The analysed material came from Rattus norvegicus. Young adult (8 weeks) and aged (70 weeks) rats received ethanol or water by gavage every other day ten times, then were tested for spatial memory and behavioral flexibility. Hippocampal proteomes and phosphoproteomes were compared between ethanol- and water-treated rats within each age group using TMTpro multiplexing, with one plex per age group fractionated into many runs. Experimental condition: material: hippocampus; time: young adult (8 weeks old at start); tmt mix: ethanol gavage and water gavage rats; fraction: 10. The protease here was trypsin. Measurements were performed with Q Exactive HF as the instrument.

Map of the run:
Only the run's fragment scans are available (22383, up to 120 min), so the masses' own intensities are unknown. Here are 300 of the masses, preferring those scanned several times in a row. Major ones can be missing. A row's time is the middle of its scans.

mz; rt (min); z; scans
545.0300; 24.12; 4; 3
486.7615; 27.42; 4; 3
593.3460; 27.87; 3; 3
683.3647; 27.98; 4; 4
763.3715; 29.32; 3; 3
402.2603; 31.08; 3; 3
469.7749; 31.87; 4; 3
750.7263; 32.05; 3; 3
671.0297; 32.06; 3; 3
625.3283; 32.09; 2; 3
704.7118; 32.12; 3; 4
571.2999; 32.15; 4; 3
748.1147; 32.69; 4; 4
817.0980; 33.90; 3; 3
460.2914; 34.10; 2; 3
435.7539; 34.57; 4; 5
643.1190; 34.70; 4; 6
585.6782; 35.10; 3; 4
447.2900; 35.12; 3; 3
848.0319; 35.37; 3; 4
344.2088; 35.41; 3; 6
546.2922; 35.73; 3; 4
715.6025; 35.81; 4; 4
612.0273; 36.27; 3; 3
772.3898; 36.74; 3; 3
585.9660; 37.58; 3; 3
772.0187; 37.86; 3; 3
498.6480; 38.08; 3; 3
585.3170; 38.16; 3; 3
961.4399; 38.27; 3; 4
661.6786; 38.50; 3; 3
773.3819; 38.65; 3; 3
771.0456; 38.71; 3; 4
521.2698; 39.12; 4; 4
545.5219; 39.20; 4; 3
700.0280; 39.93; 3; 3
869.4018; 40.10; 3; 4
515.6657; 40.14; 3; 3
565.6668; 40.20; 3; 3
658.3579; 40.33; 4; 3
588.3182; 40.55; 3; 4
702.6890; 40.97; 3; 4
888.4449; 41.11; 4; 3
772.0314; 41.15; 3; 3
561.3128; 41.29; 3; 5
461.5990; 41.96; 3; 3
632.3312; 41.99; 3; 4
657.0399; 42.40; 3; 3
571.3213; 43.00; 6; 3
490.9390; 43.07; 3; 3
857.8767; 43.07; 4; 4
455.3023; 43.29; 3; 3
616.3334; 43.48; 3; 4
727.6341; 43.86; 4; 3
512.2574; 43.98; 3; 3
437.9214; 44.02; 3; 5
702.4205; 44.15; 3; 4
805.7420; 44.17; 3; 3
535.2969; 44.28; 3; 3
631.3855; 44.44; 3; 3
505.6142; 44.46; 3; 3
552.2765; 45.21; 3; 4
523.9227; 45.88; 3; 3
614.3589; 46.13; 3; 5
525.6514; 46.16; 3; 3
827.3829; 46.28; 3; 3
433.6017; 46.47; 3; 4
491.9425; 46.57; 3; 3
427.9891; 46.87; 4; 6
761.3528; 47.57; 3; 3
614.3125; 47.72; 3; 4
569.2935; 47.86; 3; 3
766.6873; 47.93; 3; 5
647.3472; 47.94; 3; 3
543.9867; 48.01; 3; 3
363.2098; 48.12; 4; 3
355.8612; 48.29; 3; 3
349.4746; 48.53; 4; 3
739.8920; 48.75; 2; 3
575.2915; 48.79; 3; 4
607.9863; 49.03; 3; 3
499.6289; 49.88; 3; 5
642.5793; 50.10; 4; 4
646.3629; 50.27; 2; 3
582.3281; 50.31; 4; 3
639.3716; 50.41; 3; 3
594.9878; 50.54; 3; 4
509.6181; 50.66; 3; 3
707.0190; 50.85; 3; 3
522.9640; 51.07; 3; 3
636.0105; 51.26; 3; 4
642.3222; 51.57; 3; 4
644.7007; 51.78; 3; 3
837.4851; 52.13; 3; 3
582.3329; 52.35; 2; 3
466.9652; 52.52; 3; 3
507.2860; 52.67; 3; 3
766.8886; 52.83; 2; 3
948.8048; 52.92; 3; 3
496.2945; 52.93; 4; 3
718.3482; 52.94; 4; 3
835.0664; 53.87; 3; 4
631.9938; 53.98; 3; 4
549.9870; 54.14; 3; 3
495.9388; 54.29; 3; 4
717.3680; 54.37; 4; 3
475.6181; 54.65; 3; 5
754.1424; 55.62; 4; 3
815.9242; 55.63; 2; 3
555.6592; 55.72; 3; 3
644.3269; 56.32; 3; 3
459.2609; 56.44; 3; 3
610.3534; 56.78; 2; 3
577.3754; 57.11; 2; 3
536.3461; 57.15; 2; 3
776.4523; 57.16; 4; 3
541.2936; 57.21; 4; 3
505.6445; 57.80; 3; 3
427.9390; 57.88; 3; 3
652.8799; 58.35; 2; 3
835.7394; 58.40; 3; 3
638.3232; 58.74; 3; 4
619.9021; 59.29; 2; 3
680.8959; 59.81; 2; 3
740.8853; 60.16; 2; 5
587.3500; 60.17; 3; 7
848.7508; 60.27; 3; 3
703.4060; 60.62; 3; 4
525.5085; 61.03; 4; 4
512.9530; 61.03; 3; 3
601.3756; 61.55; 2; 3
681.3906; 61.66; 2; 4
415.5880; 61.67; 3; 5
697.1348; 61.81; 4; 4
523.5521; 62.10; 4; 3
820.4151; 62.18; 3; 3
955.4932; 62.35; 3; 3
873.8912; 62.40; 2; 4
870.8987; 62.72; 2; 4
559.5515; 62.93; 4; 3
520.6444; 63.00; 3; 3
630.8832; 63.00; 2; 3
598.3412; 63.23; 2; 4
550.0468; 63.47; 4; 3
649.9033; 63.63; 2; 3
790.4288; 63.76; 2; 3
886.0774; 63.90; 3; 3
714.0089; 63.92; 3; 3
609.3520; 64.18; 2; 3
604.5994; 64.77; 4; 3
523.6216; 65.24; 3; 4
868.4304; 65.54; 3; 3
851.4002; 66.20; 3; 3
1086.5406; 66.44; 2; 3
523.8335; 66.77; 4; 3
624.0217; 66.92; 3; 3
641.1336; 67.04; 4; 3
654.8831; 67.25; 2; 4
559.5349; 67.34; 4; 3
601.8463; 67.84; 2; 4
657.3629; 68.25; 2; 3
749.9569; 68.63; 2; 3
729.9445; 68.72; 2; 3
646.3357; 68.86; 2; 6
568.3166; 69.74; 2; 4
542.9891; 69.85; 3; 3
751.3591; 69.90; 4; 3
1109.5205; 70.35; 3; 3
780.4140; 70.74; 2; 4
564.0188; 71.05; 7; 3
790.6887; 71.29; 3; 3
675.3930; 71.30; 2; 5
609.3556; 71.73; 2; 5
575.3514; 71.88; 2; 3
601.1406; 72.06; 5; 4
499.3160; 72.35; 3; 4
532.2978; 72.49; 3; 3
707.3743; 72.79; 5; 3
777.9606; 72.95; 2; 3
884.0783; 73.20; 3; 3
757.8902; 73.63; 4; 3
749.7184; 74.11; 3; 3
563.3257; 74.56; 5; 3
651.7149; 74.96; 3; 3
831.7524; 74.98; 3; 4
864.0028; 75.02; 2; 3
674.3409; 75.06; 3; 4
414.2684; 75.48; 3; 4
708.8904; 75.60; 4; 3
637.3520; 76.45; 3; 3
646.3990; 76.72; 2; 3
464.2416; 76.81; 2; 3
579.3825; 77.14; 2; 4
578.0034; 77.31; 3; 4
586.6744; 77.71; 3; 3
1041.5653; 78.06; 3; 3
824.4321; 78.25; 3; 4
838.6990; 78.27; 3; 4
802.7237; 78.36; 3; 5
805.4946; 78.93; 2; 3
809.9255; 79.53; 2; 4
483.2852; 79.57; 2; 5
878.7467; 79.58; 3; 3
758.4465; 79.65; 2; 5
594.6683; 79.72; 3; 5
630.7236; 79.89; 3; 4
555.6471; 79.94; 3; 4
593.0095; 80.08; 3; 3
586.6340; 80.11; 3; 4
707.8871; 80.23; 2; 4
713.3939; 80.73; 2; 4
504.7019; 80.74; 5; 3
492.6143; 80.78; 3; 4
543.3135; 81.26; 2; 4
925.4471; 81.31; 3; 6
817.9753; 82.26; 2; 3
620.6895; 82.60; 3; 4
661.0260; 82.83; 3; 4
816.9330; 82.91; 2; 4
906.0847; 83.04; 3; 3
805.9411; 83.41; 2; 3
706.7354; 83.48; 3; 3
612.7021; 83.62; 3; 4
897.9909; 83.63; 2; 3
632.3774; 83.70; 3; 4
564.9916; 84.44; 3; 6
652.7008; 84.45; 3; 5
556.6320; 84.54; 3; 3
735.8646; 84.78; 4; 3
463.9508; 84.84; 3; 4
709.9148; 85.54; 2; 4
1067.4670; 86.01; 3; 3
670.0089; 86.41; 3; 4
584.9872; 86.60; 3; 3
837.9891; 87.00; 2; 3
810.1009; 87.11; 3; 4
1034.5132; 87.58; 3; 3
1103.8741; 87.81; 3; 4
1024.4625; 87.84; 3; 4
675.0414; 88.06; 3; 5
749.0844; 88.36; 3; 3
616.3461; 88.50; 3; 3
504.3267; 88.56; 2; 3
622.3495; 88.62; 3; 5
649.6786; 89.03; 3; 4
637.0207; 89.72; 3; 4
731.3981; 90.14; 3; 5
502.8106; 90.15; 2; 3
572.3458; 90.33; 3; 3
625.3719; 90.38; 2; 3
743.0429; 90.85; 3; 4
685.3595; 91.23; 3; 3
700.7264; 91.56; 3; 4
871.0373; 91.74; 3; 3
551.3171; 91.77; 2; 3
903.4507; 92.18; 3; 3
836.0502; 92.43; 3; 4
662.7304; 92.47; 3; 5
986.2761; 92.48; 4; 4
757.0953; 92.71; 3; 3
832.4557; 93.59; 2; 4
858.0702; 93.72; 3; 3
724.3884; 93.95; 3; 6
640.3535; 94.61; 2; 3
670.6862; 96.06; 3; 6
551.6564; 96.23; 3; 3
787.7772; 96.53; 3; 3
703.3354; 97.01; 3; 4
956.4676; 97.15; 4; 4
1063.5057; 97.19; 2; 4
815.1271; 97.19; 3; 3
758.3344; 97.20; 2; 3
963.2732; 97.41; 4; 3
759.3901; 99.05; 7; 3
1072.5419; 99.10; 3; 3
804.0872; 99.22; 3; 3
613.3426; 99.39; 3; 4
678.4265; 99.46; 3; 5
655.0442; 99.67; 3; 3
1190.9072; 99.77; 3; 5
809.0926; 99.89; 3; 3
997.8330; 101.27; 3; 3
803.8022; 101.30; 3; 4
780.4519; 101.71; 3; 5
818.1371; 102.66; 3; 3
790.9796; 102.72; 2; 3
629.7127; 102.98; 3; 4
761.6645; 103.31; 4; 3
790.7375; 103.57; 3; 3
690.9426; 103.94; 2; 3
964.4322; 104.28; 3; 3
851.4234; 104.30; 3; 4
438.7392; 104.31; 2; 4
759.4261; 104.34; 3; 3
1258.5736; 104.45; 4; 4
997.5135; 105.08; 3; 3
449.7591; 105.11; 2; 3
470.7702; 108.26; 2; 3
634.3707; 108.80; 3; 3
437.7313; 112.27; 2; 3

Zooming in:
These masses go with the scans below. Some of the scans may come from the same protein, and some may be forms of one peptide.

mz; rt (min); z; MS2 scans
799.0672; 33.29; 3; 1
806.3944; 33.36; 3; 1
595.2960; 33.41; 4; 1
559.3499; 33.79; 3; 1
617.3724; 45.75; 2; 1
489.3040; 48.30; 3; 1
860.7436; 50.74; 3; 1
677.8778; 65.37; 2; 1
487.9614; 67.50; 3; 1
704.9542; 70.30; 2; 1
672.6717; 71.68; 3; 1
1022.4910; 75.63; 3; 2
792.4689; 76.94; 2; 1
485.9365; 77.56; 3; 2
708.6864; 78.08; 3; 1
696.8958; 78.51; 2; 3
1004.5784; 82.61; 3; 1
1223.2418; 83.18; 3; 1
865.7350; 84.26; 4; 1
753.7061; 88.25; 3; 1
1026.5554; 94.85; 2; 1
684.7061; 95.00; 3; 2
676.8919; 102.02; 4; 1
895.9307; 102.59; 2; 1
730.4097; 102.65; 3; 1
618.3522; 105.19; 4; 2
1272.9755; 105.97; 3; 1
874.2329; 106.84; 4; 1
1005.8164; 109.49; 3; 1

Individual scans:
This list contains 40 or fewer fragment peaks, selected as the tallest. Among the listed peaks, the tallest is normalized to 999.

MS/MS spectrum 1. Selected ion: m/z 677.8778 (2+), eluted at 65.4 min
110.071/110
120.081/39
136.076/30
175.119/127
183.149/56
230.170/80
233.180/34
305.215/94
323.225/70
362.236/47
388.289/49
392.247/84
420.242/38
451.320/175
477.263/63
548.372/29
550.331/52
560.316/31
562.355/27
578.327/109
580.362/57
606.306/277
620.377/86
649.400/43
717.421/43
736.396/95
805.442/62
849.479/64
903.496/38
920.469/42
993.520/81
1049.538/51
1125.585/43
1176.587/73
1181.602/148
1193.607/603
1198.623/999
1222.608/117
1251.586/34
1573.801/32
Assignments:
- imm Y, 136.076
- y1, 175.119
- intact tag, 305.215
- b1, 362.236
- b5, 736.396
- b6, 849.479
- y9, 993.520
- b8-H2O, 1049.538
Peptide: (tmtpro)-GPGYGIMSIR
Estimated probability: 0.90
Source protein: 2-oxoisovalerate dehydrogenase subunit alpha, mitochondrial (Bckdha, P11960)

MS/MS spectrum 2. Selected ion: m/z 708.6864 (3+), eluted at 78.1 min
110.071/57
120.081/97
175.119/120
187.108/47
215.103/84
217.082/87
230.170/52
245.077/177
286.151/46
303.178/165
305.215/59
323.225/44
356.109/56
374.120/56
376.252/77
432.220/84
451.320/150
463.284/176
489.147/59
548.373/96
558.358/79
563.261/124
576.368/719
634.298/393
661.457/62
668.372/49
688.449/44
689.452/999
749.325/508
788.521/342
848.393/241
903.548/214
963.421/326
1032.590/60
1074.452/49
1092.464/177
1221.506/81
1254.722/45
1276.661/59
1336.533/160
Assignments:
- y1, 175.119
- int(VD-CO), 187.108
- int(VD), 215.103
- int(DE-CO), 217.082
- int(DE), 245.077
- y2-NH3, 286.151
- y2, 303.178
- intact tag, 305.215
- int(DEE-H2O), 356.109
- int(DEE), 374.120
- b1, 376.252
- y3, 432.220
- b2, 463.284
- int(DEED), 489.147
- a3, 548.373
- b3-H2O, 558.358
- y4, 563.261
- b3, 576.368
- y5, 634.298
- a4, 661.457
- b4, 689.452
- y6, 749.325
- b5, 788.521
- y7, 848.393
- b6, 903.548
- y8, 963.421
- b7, 1032.590
- y9-H2O, 1074.452
- y9, 1092.464
- y10, 1221.506
- b9, 1276.661
- y11, 1336.533
Peptide: (tmtpro)-ASLLVDEEDVDAMEQR
Estimated probability: 0.99
Source protein: Nuclear pore complex protein Nup98-Nup96 (Nup98, P49793)

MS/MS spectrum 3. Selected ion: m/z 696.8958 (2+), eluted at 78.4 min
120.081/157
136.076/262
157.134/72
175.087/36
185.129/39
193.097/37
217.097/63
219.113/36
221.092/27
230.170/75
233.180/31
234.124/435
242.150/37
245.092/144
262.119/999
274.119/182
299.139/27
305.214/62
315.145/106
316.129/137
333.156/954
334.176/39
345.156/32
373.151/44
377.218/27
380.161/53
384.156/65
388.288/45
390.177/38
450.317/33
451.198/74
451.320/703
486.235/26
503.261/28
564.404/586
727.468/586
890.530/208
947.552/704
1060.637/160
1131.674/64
Assignments:
- imm F, 120.081
- imm Y, 136.076
- int(AI-CO), 157.134
- int(AI), 185.129
- int(GY-CO), 193.097
- int(FA), 219.113
- int(GY), 221.092
- a2, 234.124
- int(AIG), 242.150
- b2-NH3, 245.092
- b2, 262.119
- intact tag, 305.214
- b3-H2O, 315.145
- b3-NH3, 316.129
- b3, 333.156
- int(IGY), 334.176
- int(GYY), 384.156
- y1, 451.320
- b5-NH3, 486.235
- b5, 503.261
- y2, 564.404
- y3, 727.468
- y4, 890.530
- y5, 947.552
- y6, 1060.637
- y7, 1131.674
Peptide: NFAIGYYLK(tmtpro)
Estimated probability: 0.99
Source protein: Glutaminase kidney isoform, mitochondrial (Gls, P13264)

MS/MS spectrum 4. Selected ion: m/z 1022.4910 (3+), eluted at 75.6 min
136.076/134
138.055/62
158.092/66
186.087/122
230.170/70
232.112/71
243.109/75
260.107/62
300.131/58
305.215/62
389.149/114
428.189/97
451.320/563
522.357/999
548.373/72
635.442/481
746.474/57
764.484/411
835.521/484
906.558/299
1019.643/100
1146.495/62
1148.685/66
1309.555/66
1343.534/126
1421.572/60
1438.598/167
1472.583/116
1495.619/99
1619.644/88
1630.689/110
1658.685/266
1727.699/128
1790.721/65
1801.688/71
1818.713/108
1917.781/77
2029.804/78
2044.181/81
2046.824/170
Assignments:
- imm Y, 136.076
- a2, 158.092
- b2, 186.087
- int(C(cam)V-CO), 232.112
- int(NQ), 243.109
- int(C(cam)V), 260.107
- b3, 300.131
- intact tag, 305.215
- int(C(cam)VE), 389.149
- b4, 428.189
- y1, 451.320
- y2, 522.357
- y3, 635.442
- y4-H2O, 746.474
- y4, 764.484
- y5, 835.521
- y6, 906.558
- y7, 1019.643
- b10, 1146.495
- y8, 1148.685
- b11, 1309.555
- b12-NH3, 1421.572
- b12, 1438.598
- b13, 1495.619
- a14, 1630.689
- b14, 1658.685
- a15, 1790.721
- b15-NH3, 1801.688
- b15, 1818.713
- b16, 1917.781
- b17-NH3, 2029.804
- b17, 2046.824
Peptide: NANQFEGNDRYEGYC(cam)VELAAEIAK(tmtpro)
Estimated probability: 0.99
Source protein: Glutamate receptor 1 (Gria1, P19490)

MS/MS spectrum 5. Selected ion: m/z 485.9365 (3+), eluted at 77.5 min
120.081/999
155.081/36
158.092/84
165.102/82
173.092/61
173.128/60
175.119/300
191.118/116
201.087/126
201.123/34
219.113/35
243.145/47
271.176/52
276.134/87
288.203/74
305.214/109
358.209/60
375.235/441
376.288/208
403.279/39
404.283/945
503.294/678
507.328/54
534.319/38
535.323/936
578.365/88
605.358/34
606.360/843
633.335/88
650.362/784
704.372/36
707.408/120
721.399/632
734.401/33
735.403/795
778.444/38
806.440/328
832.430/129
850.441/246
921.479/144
Assignments:
- imm F, 120.081
- y1-NH3, 158.092
- int(AE-CO), 173.092
- int(SL-CO), 173.128
- y1, 175.119
- int(AF-CO), 191.118
- int(AE), 201.087
- int(SL), 201.123
- int(AF), 219.113
- y4-H2O^2, 243.145
- y2-NH3, 271.176
- int(FQ), 276.134
- y2, 288.203
- intact tag, 305.214
- y3-NH3, 358.209
- y3, 375.235
- a1, 376.288
- b1, 404.283
- y4, 503.294
- a2, 507.328
- b2, 535.323
- a3, 578.365
- b3, 606.360
- y5-NH3, 633.335
- y5, 650.362
- y6-NH3, 704.372
- a4, 707.408
- y6, 721.399
- b4, 735.403
- a5, 778.444
- b5, 806.440
- y7-H2O, 832.430
- y7, 850.441
- y8, 921.479
Peptide: (tmtpro)-VMAEAFQSLR
Estimated probability: 0.99
Source protein: Glutamate receptor 1 (Gria1, P19490)

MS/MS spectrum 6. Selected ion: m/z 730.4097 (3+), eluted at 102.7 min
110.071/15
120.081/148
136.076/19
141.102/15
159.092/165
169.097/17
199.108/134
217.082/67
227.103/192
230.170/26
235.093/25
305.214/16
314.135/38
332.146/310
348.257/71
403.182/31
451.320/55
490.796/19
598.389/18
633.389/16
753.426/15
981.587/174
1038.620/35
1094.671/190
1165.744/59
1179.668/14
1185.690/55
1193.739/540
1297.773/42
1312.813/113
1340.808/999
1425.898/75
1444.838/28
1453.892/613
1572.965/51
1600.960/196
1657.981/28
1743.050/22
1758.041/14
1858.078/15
Assignments:
- imm F, 120.081
- int(AP-CO), 141.102
- imm W, 159.092
- int(AP), 169.097
- int(PE-CO), 199.108
- y2-H2O, 217.082
- int(PE), 227.103
- y2, 235.093
- intact tag, 305.214
- y3-H2O, 314.135
- y3, 332.146
- y4, 403.182
- b3, 981.587
- b4, 1094.671
- a5, 1165.744
- b5, 1193.739
- a6, 1312.813
- b6, 1340.808
- a7, 1425.898
- b7, 1453.892
- a8, 1572.965
- b8, 1600.960
- b10, 1858.078
Peptide: (tmtpro)-K(tmtpro)EDLVFIFWAPES
Estimated probability: 0.99
Source protein: Cofilin-1 (Cfl1, P45592)

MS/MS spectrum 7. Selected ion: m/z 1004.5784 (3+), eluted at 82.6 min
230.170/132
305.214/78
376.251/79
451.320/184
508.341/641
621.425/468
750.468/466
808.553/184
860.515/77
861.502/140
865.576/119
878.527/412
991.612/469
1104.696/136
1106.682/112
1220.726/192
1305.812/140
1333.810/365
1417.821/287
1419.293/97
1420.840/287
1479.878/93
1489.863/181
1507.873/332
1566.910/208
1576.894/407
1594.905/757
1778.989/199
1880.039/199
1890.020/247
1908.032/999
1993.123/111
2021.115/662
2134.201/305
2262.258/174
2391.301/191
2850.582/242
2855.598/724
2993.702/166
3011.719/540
Assignments:
- intact tag, 305.214
- b1, 376.251
- y1, 451.320
- y2, 508.341
- y3, 621.425
- y4, 750.468
- b2, 808.553
- y5-H2O, 860.515
- y5-NH3, 861.502
- b3, 865.576
- y5, 878.527
- y6, 991.612
- y7, 1104.696
- b6, 1106.682
- b8, 1220.726
- a9, 1305.812
- b9, 1333.810
- y10, 1417.821
- b10, 1420.840
- a11, 1479.878
- b11-H2O, 1489.863
- b11, 1507.873
- a12, 1566.910
- b12-H2O, 1576.894
- b12, 1594.905
- b14, 1778.989
- a15, 1880.039
- b15-H2O, 1890.020
- b15, 1908.032
- a16, 1993.123
- b16, 2021.115
- b17, 2134.201
- b18, 2262.258
- b19, 2391.301
- prec, 3011.719
Peptide: (tmtpro)-AK(tmtpro)GPGSGGLSSSPSEILQELGK(tmtpro)
Estimated probability: 0.99
Source protein: Glutaminase kidney isoform, mitochondrial (Gls, P13264)

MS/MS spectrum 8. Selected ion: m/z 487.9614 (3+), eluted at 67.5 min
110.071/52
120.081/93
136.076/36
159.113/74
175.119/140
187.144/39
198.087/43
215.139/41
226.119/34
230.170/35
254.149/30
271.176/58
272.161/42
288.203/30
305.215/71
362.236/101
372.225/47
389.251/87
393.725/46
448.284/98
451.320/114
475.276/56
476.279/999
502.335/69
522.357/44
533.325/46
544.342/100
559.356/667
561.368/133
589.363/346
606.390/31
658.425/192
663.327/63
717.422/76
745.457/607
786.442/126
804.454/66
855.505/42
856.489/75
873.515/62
Assignments:
- y1, 175.119
- int(LT-CO), 187.144
- int(LT), 215.139
- int(GLT-H2O), 254.149
- y2-NH3, 271.176
- int(GLT), 272.161
- y2, 288.203
- intact tag, 305.215
- b1, 362.236
- y3-NH3, 372.225
- y3, 389.251
- a2, 448.284
- b2, 476.279
- y4, 502.335
- y5, 559.356
- a3, 561.368
- b3, 589.363
- y6, 658.425
- b4, 717.422
- y7, 745.457
- b5-H2O, 786.442
- b5, 804.454
- y8-H2O, 855.505
- y8-NH3, 856.489
- y8, 873.515
Peptide: (tmtpro)-GNLQSVGLTLR
Estimated probability: 0.99
Source protein: PDZ domain-containing protein 8 (Pdzd8, D3ZXY2)

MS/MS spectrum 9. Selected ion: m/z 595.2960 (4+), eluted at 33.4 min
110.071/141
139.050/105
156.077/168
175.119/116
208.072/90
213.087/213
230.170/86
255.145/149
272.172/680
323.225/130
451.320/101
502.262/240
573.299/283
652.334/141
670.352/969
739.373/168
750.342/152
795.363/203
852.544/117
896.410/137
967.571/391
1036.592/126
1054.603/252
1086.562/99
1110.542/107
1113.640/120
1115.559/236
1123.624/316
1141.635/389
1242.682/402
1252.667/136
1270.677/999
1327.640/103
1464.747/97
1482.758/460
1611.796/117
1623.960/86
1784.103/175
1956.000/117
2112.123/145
Assignments:
- y1, 175.119
- int(PD), 213.087
- y2-NH3, 255.145
- y2, 272.172
- y4, 502.262
- y5, 573.299
- y6, 670.352
- y7-NH3, 750.342
- b2, 852.544
- y8, 896.410
- b3, 967.571
- b4-H2O, 1036.592
- b4, 1054.603
- a5, 1113.640
- b5-H2O, 1123.624
- b5, 1141.635
- a6, 1242.682
- b6-H2O, 1252.667
- b6, 1270.677
- b8-H2O, 1464.747
- b8, 1482.758
- b9, 1611.796
Peptide: (tmtpro)-DK(tmtpro)DSSEPDEN(-nh3)PATEPR
Estimated probability: 0.90
Source protein: Hepatic and glial cell adhesion molecule (Hepacam, A0A8I6B3X3)

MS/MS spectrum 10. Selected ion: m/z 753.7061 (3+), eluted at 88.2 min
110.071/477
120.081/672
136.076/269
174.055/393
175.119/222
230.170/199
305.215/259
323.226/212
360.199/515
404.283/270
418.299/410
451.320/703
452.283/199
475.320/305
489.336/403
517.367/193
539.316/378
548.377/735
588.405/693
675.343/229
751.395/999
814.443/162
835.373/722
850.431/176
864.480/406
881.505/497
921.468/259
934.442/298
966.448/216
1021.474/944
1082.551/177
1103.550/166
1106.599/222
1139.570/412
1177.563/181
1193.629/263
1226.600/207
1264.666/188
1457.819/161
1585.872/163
Assignments:
- imm F, 120.081
- y1, 175.119
- intact tag, 305.215
- y3, 360.199
- b1, 452.283
- b2, 539.316
- y6, 675.343
- b4, 751.395
- y7, 835.373
- b5, 864.480
- y8, 934.442
- y9, 1021.474
- b6, 1082.551
- b7, 1139.570
- y11, 1177.563
Peptide: (tmtpro)-FSPDLW(diox)GVSVC(cam)TVDGQR
Estimated probability: 0.90
Source protein: Glutaminase kidney isoform, mitochondrial (Gls, P13264)

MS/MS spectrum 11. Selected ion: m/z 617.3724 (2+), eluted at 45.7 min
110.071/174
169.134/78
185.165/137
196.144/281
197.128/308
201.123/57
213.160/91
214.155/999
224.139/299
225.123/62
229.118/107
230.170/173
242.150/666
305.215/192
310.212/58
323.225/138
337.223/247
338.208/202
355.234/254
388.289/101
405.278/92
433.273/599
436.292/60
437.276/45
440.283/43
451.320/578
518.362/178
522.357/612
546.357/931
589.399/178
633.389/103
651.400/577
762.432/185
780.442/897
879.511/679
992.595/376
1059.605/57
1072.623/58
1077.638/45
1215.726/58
Assignments:
- int(IV-CO), 185.165
- int(VE-CO), 201.123
- int(IV), 213.160
- a2, 214.155
- b2-H2O, 224.139
- b2-NH3, 225.123
- int(VE), 229.118
- b2, 242.150
- intact tag, 305.215
- b3-H2O, 337.223
- b3-NH3, 338.208
- b3, 355.234
- b4-H2O, 436.292
- b4-NH3, 437.276
- y1, 451.320
- y2, 522.357
- y3-H2O, 633.389
- y3, 651.400
- y4-H2O, 762.432
- y4, 780.442
- y5, 879.511
- y6, 992.595
Peptide: QIIVEEAK(tmtpro)
Estimated probability: 0.99
Source protein: a variant or close relative of Cofilin-1 (Cfl1, P45592)

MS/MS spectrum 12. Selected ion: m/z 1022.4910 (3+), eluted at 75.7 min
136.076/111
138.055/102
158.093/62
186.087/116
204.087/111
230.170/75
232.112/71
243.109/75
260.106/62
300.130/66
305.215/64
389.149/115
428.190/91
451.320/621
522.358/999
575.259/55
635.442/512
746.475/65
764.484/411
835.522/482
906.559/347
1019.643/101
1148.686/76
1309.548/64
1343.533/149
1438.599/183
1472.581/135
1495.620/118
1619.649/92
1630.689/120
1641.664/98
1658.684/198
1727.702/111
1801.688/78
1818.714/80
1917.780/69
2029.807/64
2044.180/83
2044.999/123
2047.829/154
Same precursor as scan 4 and at about the same time. Recurring here: scan 4's y1, y2, y3, y4, y5, y6, y7 and y8.
Assignments:
- imm Y, 136.076
- a2, 158.093
- b2, 186.087
- int(C(cam)V-CO), 232.112
- int(NQ), 243.109
- int(C(cam)V), 260.106
- b3, 300.130
- intact tag, 305.215
- int(C(cam)VE), 389.149
- b4, 428.190
- y1, 451.320
- y2, 522.358
- b5, 575.259
- y3, 635.442
- y4-H2O, 746.475
- y4, 764.484
- y5, 835.522
- y6, 906.559
- y7, 1019.643
- y8, 1148.686
- b11, 1309.548
- b12, 1438.599
- b13, 1495.620
- a14, 1630.689
- b14-NH3, 1641.664
- b14, 1658.684
- b15-NH3, 1801.688
- b15, 1818.714
- b16, 1917.780
- b17-NH3, 2029.807
Peptide: NANQFEGNDRYEGYC(cam)VELAAEIAK(tmtpro)
Estimated probability: 0.99
Source protein: Glutamate receptor 1 (Gria1, P19490)

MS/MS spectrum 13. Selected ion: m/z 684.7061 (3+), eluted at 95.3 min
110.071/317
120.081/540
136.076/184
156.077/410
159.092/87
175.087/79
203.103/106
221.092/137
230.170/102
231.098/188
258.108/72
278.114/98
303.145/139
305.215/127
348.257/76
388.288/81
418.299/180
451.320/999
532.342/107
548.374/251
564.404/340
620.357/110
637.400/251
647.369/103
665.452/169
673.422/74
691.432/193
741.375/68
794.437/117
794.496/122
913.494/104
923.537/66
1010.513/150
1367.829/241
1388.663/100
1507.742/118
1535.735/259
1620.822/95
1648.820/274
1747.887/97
Assignments:
- a2, 203.103
- b2, 231.098
- intact tag, 305.215
- y1, 451.320
- y2, 564.404
- y8^2, 647.369
- y3, 665.452
- b7-H2O, 741.375
- y4, 794.496
- y5, 923.537
Peptide: TELSQTVQELEETLK(tmtpro)
Estimated probability: 0.99
Source protein: Homer protein homolog 1 (Homer1, Q9Z214)

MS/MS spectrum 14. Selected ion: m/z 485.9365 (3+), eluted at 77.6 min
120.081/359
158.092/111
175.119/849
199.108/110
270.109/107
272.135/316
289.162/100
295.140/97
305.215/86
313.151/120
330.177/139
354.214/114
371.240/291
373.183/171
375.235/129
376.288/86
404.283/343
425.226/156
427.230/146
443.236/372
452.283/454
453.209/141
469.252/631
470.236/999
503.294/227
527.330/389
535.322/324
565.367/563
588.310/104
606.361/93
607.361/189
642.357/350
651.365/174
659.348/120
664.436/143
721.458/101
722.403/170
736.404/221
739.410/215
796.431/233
Same precursor as scan 5 and at about the same time. The peaks in common include scan 5's b1, b2, b3, y1, y3 and y4.
Assignments:
- imm F, 120.081
- y1-NH3, 158.092
- y1, 175.119
- intact tag, 305.215
- y3, 375.235
- a1, 376.288
- b1, 404.283
- y4, 503.294
- b2, 535.322
- b3, 606.361
Peptide: (tmtpro)-VMAEAFQSLR
Estimated probability: 0.99
Source protein: Glutamate receptor 1 (Gria1, P19490)

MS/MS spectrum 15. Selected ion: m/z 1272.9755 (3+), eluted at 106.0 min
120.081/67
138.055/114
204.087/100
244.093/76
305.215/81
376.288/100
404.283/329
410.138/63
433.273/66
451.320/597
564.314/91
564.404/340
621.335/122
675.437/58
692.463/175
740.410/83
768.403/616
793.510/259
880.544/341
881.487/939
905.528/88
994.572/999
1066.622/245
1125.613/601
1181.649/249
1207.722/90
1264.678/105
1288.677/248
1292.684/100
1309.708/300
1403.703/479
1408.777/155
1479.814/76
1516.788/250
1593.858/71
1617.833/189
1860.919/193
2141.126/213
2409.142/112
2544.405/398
Assignments:
- imm F, 120.081
- int(NE), 244.093
- intact tag, 305.215
- int(MYD), 410.138
- b2, 433.273
- y1, 451.320
- b3, 564.314
- y2, 564.404
- b4, 621.335
- y3-NH3, 675.437
- y3, 692.463
- y10^2, 740.410
- b5, 768.403
- y4, 793.510
- y5, 880.544
- b6, 881.487
- b7, 994.572
- y6, 1066.622
- b8, 1125.613
- y7, 1181.649
- b9, 1288.677
- y8-NH3, 1292.684
- y8, 1309.708
- b10, 1403.703
- y9, 1408.777
- y10, 1479.814
- b11, 1516.788
- y11, 1593.858
- b12, 1617.833
- b14, 1860.919
- b19, 2409.142
Peptide: (tmtpro)-GAMGFILMYDITNEESFNAVQDWSTQIK(tmtpro)
Estimated probability: 0.99
Source protein: Ras-related protein Rab-3A (Rab3a, P63012) (or a close relative)

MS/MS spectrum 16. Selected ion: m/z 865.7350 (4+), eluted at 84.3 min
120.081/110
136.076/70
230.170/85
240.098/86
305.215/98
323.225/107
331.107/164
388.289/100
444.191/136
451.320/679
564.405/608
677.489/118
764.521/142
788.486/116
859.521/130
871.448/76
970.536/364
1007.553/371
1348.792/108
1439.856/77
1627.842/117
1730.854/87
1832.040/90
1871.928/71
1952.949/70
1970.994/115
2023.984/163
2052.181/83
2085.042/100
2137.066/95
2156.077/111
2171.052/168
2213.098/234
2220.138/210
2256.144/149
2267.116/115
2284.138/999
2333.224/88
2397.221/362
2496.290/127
Assignments:
- imm F, 120.081
- intact tag, 305.215
- y1, 451.320
- y2, 564.405
- y3, 677.489
- y4, 764.521
- y14-H2O^2, 859.521
- b11, 1627.842
- b13, 1871.928
- b14, 1970.994
- b15, 2085.042
- b16, 2156.077
- b17, 2213.098
- b18-CH4SO, 2220.138
- a18, 2256.144
- b18-NH3, 2267.116
- b18, 2284.138
- b19-CH4SO, 2333.224
- b19, 2397.221
- b20, 2496.290
Peptide: LFLNEDDK(tmtpro)PHNPM(ox)VNAGAIVVTSLIK(tmtpro)
Estimated probability: 0.80
Other contenders: LFLNEDDK(tmtpro)PHNP(ox)MVNAGAIVVTSLIK(tmtpro) [0.15]
The site of the modification is ambiguous.
Source protein: Glutaminase kidney isoform, mitochondrial (Gls, P13264)

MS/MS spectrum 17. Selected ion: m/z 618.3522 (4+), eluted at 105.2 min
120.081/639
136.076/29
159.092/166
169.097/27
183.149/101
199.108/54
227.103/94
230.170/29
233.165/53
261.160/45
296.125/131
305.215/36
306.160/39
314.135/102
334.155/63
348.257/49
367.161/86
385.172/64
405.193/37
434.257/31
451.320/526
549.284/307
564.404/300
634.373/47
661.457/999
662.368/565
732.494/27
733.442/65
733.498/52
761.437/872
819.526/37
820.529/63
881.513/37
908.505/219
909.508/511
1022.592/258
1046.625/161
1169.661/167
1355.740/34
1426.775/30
Assignments:
- imm F, 120.081
- imm W, 159.092
- int(AP), 169.097
- int(PE-CO), 199.108
- int(PE), 227.103
- int(FI-CO), 233.165
- int(FI), 261.160
- int(PES-H2O), 296.125
- intact tag, 305.215
- int(FW-CO), 306.160
- int(PES), 314.135
- int(FW), 334.155
- int(APES), 385.172
- int(FWA), 405.193
- b1, 434.257
- y1, 451.320
- b2, 549.284
- y2, 564.404
- a3, 634.373
- y3, 661.457
- b3, 662.368
- y4, 732.494
- a4, 733.442
- b4, 761.437
- y5, 819.526
- b5, 908.505
Peptide: (tmtpro)-EDLVFIFWAPESAPLK(tmtpro)
Estimated probability: 0.99
Source protein: Cofilin-1 (Cfl1, P45592)

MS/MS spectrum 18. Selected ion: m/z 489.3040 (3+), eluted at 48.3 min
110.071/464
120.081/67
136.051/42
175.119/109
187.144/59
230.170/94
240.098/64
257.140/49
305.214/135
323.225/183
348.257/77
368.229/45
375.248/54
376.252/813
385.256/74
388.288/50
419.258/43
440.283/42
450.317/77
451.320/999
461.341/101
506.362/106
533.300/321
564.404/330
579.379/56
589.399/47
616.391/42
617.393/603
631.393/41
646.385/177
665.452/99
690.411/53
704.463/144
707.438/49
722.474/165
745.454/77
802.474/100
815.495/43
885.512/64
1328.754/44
Assignments:
- intact tag, 305.214
- b1, 419.258
- y1, 451.320
- b2, 533.300
- y2, 579.379
- b3, 646.385
- y3-NH3, 690.411
- y3, 707.438
Peptide: (tmtpro)-NNLIQQK(tmtpro)
Estimated probability: 0.99
Source protein: Muscleblind-like protein 1 (Mbnl1, A0A8I6B1J2) (or a close relative)

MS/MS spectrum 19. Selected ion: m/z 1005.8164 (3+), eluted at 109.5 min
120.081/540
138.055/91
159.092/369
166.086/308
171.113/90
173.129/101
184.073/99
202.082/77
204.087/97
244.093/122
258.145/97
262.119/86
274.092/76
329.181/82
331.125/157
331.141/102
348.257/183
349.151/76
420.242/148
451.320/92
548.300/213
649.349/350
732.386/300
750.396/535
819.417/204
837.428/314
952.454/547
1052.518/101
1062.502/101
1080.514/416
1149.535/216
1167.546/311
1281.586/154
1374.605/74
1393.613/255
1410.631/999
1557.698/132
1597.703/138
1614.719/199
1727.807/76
Assignments:
- imm F, 120.081
- imm W, 159.092
- y1, 166.086
- int(GI), 171.113
- int(SN-H2O), 184.073
- int(SN), 202.082
- int(DQ), 244.093
- int(SLG), 258.145
- int(FN), 262.119
- int(SLGA), 329.181
- int(SDQ), 331.125
- int(FNS-H2O), 331.141
- int(FNS), 349.151
- b1, 420.242
- b2, 548.300
- b3, 649.349
- b4-H2O, 732.386
- b4, 750.396
- b5-H2O, 819.417
- b5, 837.428
- b6, 952.454
- a7, 1052.518
- b7-H2O, 1062.502
- b7, 1080.514
- b8-H2O, 1149.535
- b8, 1167.546
- b9, 1281.586
- b10-NH3, 1393.613
- b10, 1410.631
- b11, 1557.698
- b12-NH3, 1597.703
- b12, 1614.719
- b13, 1727.807
Peptide: (tmtpro)-DQTTSDQSNEFGIFNSLWFSLGAF
Estimated probability: 0.99
Source protein: Glutamate receptor 1 (Gria1, P19490)

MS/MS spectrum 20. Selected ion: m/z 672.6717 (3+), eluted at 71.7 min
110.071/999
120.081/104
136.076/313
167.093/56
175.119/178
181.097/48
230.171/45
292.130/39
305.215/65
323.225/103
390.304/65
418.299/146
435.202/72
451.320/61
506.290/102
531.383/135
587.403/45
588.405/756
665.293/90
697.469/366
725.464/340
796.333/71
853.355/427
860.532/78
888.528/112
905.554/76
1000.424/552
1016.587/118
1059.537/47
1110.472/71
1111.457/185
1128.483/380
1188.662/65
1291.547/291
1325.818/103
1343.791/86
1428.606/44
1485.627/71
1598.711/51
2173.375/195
Assignments:
- imm H, 110.071
- imm F, 120.081
- imm Y, 136.076
- y1, 175.119
- int(YQ), 292.130
- intact tag, 305.215
- a1, 390.304
- b1, 418.299
- y3, 435.202
- b2, 531.383
- b3, 588.405
- y5, 665.293
- a4, 697.469
- b4, 725.464
- y6, 796.333
- y7, 853.355
- a5, 860.532
- b5, 888.528
- y8, 1000.424
- b6, 1016.587
- y9-H2O, 1110.472
- y9-NH3, 1111.457
- y9, 1128.483
- y10, 1291.547
- y11, 1428.606
- y12, 1485.627
- y13, 1598.711
Peptide: (tmtpro)-LLGHYQFGMTEMER
Estimated probability: 0.99
Source protein: Small G protein signaling modulator 1 (Sgsm1, A0A8I6A6E1)

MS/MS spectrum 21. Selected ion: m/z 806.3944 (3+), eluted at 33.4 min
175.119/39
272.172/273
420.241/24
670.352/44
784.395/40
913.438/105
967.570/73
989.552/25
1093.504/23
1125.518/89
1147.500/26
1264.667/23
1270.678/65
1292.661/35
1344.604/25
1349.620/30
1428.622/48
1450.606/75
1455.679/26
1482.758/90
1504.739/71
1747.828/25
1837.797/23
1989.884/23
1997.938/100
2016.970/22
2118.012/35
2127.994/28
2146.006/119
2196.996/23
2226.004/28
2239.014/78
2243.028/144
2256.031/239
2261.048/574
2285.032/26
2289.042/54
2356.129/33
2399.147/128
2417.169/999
Against scan 9, this peptide measures about 39.01 Da heavier. Recurring here: that scan's b3, b6, y1, y2 and y6.
Assignments:
- y1, 175.119
- y2, 272.172
- b1, 420.241
- y6, 670.352
- y7, 784.395
- y8, 913.438
- b3, 967.570
- y10, 1147.500
- b6, 1270.678
- y13, 1450.606
- b8, 1504.739
- b10, 1747.828
- y15, 1997.938
- b13, 2016.970
- a14, 2118.012
- b14-H2O, 2127.994
- b14, 2146.006
- prec, 2417.169
Peptide: (tmtpro)-DK(tmtpro)DSSEPDENPATEPR + a sodium ion in place of a proton (+21.982 Da) (site open)
Estimated probability: 0.90
Source protein: Hepatic and glial cell adhesion molecule (Hepacam, A0A8I6B3X3)

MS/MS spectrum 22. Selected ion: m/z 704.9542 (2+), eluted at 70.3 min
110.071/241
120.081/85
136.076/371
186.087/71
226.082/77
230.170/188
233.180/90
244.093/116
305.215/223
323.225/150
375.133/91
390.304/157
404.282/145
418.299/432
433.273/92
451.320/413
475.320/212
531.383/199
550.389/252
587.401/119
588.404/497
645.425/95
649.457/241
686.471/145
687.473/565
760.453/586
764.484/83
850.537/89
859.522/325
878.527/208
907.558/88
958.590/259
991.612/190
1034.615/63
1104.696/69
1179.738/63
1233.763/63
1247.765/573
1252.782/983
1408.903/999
Assignments:
- intact tag, 305.215
- a1, 390.304
- b1, 418.299
- y1, 451.320
- b2, 531.383
- y2, 550.389
- b3, 645.425
- y3, 649.457
- b4, 760.453
- y4, 764.484
- b5, 859.522
- y5, 878.527
- b6, 958.590
- y6, 991.612
- prec, 1408.903
Peptide: (tmtpro)-LINDVVK(tmtpro)
Estimated probability: 0.99
Source protein: Similar to RIKEN cDNA 9330182L06 (Predicted), isoform CRA_a (Elapor2, A6K224)

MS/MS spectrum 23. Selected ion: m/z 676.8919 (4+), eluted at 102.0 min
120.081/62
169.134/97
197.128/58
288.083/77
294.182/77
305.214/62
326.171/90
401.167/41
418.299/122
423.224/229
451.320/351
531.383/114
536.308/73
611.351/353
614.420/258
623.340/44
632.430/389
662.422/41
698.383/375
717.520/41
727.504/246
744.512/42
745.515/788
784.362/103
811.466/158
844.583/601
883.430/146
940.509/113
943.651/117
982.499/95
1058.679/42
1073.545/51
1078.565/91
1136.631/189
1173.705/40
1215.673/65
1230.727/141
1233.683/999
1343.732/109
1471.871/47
Assignments:
- int(PV-CO), 169.134
- int(PV), 197.128
- int(DDG), 288.083
- int(PPV), 294.182
- intact tag, 305.214
- int(PVE), 326.171
- int(DDGI), 401.167
- b1, 418.299
- int(PPVE), 423.224
- y1, 451.320
- b2, 531.383
- int(PPVEL), 536.308
- y2, 611.351
- b3-H2O, 614.420
- int(PPVELS), 623.340
- b3, 632.430
- y3, 698.383
- a4, 717.520
- b4-H2O, 727.504
- b4, 745.515
- y4, 811.466
- b5, 844.583
- y5, 940.509
- b6, 943.651
- b7, 1058.679
- y7, 1136.631
- b8, 1173.705
- y8-H2O, 1215.673
- b9, 1230.727
- y8, 1233.683
- y9-H2O, 1343.732
- b11, 1471.871
Peptide: (tmtpro)-LLTLVVDDGIQPPVELSC(cam)K(tmtpro)
Estimated probability: 0.99
Source protein: Apoptosis-resistant E3 ubiquitin protein ligase 1 (Arel1, A6JDZ1)

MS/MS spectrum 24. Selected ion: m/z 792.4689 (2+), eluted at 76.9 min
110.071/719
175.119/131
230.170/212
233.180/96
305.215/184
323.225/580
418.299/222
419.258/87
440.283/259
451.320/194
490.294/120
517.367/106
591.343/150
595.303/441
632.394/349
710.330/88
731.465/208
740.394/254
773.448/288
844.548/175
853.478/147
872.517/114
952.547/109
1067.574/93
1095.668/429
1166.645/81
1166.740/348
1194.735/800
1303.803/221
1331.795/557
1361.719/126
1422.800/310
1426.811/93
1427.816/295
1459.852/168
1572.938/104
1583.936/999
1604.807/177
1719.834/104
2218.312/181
Assignments:
- intact tag, 305.215
- b1, 418.299
- y1, 451.320
- b2, 517.367
- b3, 632.394
- b4, 731.465
- y3, 740.394
- b5, 844.548
- y4, 853.478
- y5, 952.547
- y6, 1067.574
- y7, 1166.645
- prec, 1583.936
Peptide: (tmtpro)-LVDVIC(cam)EK(tmtpro)
Estimated probability: 0.99
Source protein: Ras-related protein Rab-3A (Rab3a, P63012)

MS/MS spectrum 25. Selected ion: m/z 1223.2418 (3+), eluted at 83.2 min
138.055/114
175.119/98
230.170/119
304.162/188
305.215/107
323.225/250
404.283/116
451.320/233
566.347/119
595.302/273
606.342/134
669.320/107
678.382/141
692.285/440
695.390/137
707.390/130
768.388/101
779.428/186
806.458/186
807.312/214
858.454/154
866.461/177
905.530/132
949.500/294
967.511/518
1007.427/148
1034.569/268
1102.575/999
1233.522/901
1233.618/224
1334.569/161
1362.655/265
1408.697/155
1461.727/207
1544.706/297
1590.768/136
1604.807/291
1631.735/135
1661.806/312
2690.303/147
Assignments:
- y1, 175.119
- y2, 304.162
- intact tag, 305.215
- b3, 678.382
- y6, 692.285
- b4, 779.428
- y7, 807.312
- b5, 866.461
- b6-H2O, 949.500
- b6, 967.511
- y9, 1007.427
- y11, 1233.522
- y12, 1334.569
- b10, 1408.697
- y14, 1544.706
- y15, 1631.735
Peptide: (tmtpro)-MELTSTPSQESAGGDLQSPLTPESIN(deam)GTDDER
Estimated probability: 0.90
Source protein: Homer protein homolog 1 (Homer1, Q9Z214)

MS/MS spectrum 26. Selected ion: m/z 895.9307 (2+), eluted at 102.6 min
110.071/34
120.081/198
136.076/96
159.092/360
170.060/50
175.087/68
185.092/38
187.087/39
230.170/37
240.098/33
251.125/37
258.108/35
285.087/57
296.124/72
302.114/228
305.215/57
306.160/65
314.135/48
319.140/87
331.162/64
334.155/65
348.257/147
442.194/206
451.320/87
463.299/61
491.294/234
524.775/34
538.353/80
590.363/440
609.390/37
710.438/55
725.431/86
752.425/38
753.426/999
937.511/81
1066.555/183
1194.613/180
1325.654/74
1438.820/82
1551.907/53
Assignments:
- imm F, 120.081
- imm Y, 136.076
- imm W, 159.092
- int(PS), 185.092
- int(EQ-H2O), 240.098
- int(EQ), 258.108
- int(PSE-H2O), 296.124
- y2-NH3, 302.114
- intact tag, 305.215
- int(FW-CO), 306.160
- int(PSE), 314.135
- y2, 319.140
- int(FW), 334.155
- int(PSEQ), 442.194
- a1, 463.299
- b1, 491.294
- b2, 590.363
- a3, 725.431
- b3, 753.426
- b5, 937.511
- b6, 1066.555
- b7, 1194.613
- b8, 1325.654
Peptide: (tmtpro)-WVYPSEQMFWN
Estimated probability: 0.99
Source protein: Holocytochrome c-type synthase (Hccs, D3ZL85)

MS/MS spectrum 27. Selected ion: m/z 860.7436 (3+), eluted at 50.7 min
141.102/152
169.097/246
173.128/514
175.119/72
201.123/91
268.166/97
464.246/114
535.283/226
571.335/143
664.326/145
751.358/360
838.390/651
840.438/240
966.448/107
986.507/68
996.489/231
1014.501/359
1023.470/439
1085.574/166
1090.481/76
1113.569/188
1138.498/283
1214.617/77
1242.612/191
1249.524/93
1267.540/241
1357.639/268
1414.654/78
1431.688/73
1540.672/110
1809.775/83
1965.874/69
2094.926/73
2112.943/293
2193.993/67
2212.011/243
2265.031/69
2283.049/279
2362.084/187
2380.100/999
Assignments:
- int(PA-CO), 141.102
- int(PA), 169.097
- a2, 173.128
- y1, 175.119
- b2, 201.123
- int(PAV), 268.166
- y4, 464.246
- y5, 535.283
- int(PAVFR), 571.335
- y6, 664.326
- y7, 751.358
- y8, 838.390
- y9, 966.448
- y10, 1023.470
- y11, 1138.498
- b12, 1214.617
- y12-H2O, 1249.524
- y12, 1267.540
- y15, 1540.672
- y18, 1809.775
- y19, 1965.874
- y20-H2O, 2094.926
- y20, 2112.943
- y21-H2O, 2193.993
- y21, 2212.011
- y22-H2O, 2265.031
- y22, 2283.049
- y23-H2O, 2362.084
- y23, 2380.100
Peptide: SLPAVFRPGDSSVEDGQSSEATTSR
Estimated probability: 0.99
Source protein: Small G protein signaling modulator 1 (Sgsm1, A0A8I6A6E1)

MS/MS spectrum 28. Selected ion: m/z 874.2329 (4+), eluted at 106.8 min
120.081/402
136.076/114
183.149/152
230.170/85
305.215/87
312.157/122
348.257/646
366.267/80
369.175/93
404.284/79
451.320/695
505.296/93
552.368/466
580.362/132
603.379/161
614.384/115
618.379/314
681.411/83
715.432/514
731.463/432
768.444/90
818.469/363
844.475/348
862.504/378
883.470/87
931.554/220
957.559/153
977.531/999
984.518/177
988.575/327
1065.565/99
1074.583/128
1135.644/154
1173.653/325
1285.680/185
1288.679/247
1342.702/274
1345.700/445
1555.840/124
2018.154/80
Assignments:
- imm Y, 136.076
- intact tag, 305.215
- int(DPV), 312.157
- int(PVDG), 369.175
- y1, 451.320
- b2, 505.296
- y2, 552.368
- b3, 618.379
- y3, 715.432
- b4, 731.463
- y4, 844.475
- b5, 862.504
- y5, 957.559
- b6, 977.531
- b7, 1074.583
- b8, 1173.653
- y8, 1285.680
- b9, 1288.679
- y9, 1342.702
- b10, 1345.700
- b12, 1555.840
Peptide: (tmtpro)-EALLMDPVDGPILASLLVGPC(cam)ALEYTK(tmtpro)
Estimated probability: 0.99
Source protein: Small G protein signaling modulator 1 (Sgsm1, A0A8I6A6E1)

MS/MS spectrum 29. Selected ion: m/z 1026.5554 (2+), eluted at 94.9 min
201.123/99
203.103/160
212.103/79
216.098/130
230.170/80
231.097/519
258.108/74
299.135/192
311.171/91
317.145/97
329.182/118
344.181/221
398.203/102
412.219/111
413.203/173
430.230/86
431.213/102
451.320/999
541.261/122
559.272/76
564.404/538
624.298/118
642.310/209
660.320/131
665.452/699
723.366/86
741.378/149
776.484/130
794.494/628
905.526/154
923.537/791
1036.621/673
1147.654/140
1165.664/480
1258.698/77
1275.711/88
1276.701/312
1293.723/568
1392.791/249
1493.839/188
The same neutral mass as scan 13, in a different charge state and at about the same time. Shared peaks include that scan's b2, y1, y2, y3, y4 and y5.
Assignments:
- int(LS), 201.123
- a2, 203.103
- int(SQ), 216.098
- b2, 231.097
- int(QE), 258.108
- int(SQT-H2O), 299.135
- int(LSQ-H2O), 311.171
- int(SQT), 317.145
- int(LSQ), 329.182
- b3, 344.181
- b4-H2O, 413.203
- int(LSQT), 430.230
- b4, 431.213
- y1, 451.320
- b5-H2O, 541.261
- b5, 559.272
- y2, 564.404
- b6-H2O, 642.310
- b6, 660.320
- y3, 665.452
- b7-H2O, 741.378
- y4-H2O, 776.484
- y4, 794.494
- y5-H2O, 905.526
- y5, 923.537
- y6, 1036.621
- y7-H2O, 1147.654
- y7, 1165.664
- y8-H2O, 1275.711
- y8-NH3, 1276.701
- y8, 1293.723
- y9, 1392.791
- y10, 1493.839
Peptide: TELSQTVQELEETLK(tmtpro)
Estimated probability: 0.99
Source protein: Homer protein homolog 1 (Homer1, Q9Z214)

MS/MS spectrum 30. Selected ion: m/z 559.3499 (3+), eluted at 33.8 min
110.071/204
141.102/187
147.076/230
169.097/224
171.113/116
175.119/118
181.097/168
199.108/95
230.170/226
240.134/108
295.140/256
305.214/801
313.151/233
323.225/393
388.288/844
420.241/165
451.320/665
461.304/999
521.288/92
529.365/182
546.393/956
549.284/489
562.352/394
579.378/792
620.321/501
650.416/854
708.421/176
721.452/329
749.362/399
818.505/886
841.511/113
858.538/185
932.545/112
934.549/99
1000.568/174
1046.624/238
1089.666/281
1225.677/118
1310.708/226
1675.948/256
Assignments:
- int(PAA), 240.134
- int(PTN-H2O), 295.140
- intact tag, 305.214
- int(PTN), 313.151
- y1, 451.320
- b2-NH3, 529.365
- b2, 546.393
- y2-NH3, 562.352
- y2, 579.378
- y3, 650.416
- y4, 721.452
- y5, 818.505
- b5-NH3, 841.511
- b5, 858.538
- y6, 932.545
Peptide: LK(tmtpro)PTNPAAQK(tmtpro)
Estimated probability: 0.99
Source protein: Nuclear pore complex protein Nup98-Nup96 (Nup98, P49793)

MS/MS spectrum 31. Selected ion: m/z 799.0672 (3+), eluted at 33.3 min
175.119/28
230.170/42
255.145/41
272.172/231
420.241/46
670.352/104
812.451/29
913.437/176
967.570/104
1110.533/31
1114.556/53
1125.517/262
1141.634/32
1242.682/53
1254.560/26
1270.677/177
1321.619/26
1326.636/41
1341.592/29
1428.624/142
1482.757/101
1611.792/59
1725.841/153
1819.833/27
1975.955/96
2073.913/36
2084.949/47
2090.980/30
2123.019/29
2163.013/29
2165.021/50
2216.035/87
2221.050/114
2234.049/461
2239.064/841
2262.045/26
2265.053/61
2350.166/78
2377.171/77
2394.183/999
Against scan 9, the neutral mass is about 17.02 Da heavier. Shared peaks include scan 9's b3, b5, b6, b8, b9, y1, y2 and y6. Shifted by that mass: scan 9's y8 to 913.437.
Assignments:
- y1, 175.119
- y2-NH3, 255.145
- y2, 272.172
- b1, 420.241
- y6, 670.352
- y8, 913.437
- b3, 967.570
- y10, 1125.517
- b5, 1141.634
- a6, 1242.682
- y11, 1254.560
- b6, 1270.677
- y12, 1341.592
- y13, 1428.624
- b8, 1482.757
- b9, 1611.792
- b10, 1725.841
- y15, 1975.955
Peptide: (tmtpro)-DK(tmtpro)DSSEPDENPATEPR
Estimated probability: 0.99
Source protein: Hepatic and glial cell adhesion molecule (Hepacam, A0A8I6B3X3)

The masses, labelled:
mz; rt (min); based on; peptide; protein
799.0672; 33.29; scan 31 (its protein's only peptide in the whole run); (tmtpro)-DK(tmtpro)DSSEPDENPATEPR; Hepacam (rests on one peptide)
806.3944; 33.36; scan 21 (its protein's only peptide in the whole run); (tmtpro)-DK(tmtpro)DSSEPDENPATEPR, carrying a sodium ion in place of a proton (+21.982 Da) at an undetermined site; Hepacam (rests on one peptide)
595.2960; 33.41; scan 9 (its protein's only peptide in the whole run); (tmtpro)-DK(tmtpro)DSSEPDEN(-nh3)PATEPR; Hepacam (rests on one peptide)
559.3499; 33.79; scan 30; LK(tmtpro)PTNPAAQK(tmtpro); Nup98
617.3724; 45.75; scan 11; QIIVEEAK(tmtpro); a variant or close relative of Cfl1
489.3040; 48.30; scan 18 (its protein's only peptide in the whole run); (tmtpro)-NNLIQQK(tmtpro); Mbnl1 (or a close relative) (rests on one peptide)
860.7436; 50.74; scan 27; SLPAVFRPGDSSVEDGQSSEATTSR; Sgsm1
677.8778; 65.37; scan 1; (tmtpro)-GPGYGIMSIR; Bckdha
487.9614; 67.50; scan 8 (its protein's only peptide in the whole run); (tmtpro)-GNLQSVGLTLR; Pdzd8 (rests on one peptide)
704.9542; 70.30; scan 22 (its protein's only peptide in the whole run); (tmtpro)-LINDVVK(tmtpro); Elapor2 (rests on one peptide)
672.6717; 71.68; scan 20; (tmtpro)-LLGHYQFGMTEMER; Sgsm1
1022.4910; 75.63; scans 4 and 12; NANQFEGNDRYEGYC(cam)VELAAEIAK(tmtpro); Gria1
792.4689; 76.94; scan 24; (tmtpro)-LVDVIC(cam)EK(tmtpro); Rab3a
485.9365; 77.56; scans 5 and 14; (tmtpro)-VMAEAFQSLR; Gria1
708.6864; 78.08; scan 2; (tmtpro)-ASLLVDEEDVDAMEQR; Nup98
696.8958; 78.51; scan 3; NFAIGYYLK(tmtpro); Gls
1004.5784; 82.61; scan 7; (tmtpro)-AK(tmtpro)GPGSGGLSSSPSEILQELGK(tmtpro); Gls
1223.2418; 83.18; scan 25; (tmtpro)-MELTSTPSQESAGGDLQSPLTPESIN(deam)GTDDER; Homer1
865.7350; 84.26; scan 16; LFLNEDDK(tmtpro)PHNPM(ox)VNAGAIVVTSLIK(tmtpro) (site uncertain); Gls
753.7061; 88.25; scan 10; (tmtpro)-FSPDLW(diox)GVSVC(cam)TVDGQR; Gls
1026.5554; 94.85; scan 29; TELSQTVQELEETLK(tmtpro); Homer1
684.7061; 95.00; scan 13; TELSQTVQELEETLK(tmtpro); Homer1
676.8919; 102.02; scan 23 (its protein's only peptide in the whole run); (tmtpro)-LLTLVVDDGIQPPVELSC(cam)K(tmtpro); Arel1 (rests on one peptide)
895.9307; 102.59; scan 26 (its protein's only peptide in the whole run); (tmtpro)-WVYPSEQMFWN; Hccs (rests on one peptide)
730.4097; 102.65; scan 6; (tmtpro)-K(tmtpro)EDLVFIFWAPES; Cfl1
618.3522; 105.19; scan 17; (tmtpro)-EDLVFIFWAPESAPLK(tmtpro); Cfl1
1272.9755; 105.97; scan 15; (tmtpro)-GAMGFILMYDITNEESFNAVQDWSTQIK(tmtpro); Rab3a (or a close relative)
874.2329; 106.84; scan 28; (tmtpro)-EALLMDPVDGPILASLLVGPC(cam)ALEYTK(tmtpro); Sgsm1
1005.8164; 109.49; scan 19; (tmtpro)-DQTTSDQSNEFGIFNSLWFSLGAF; Gria1

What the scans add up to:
- Scans 2 and 30: 2 peptides of Nuclear pore complex protein Nup98-Nup96 (Nup98, P49793). These scans cover residues 533-542 and 996-1011 of its 1816 residues.
- Scans 3, 7, 10 and 16: 4 peptides of Glutaminase kidney isoform, mitochondrial (Gls, P13264). These scans cover residues 64-85, 261-277, 326-351 and 393-401 of its 674 residues.
- Scans 4, 5, 12, 14 and 19: 3 peptides of Glutamate receptor 1 (Gria1, P19490). These scans cover residues 299-308, 425-448 and 575-598 of its 907 residues.
- Scans 6, 11 and 17: 3 peptides of Cofilin-1 (Cfl1, P45592) or of its close relatives.
- Scans 13, 25 and 29: 2 peptides of Homer protein homolog 1 (Homer1, Q9Z214). These scans cover residues 121-152 and 259-273 of its 366 residues.
- Scans 15 and 24: 2 peptides of Ras-related protein Rab-3A (Rab3a, P63012). These scans cover residues 94-121 and 179-186 of its 220 residues. 1 of the peptides could also come from a close relative.
- Scans 20, 27 and 28: 3 peptides of Small G protein signaling modulator 1 (Sgsm1, A0A8I6A6E1). These scans cover residues 158-184, 630-643 and 799-823 of its 1148 residues.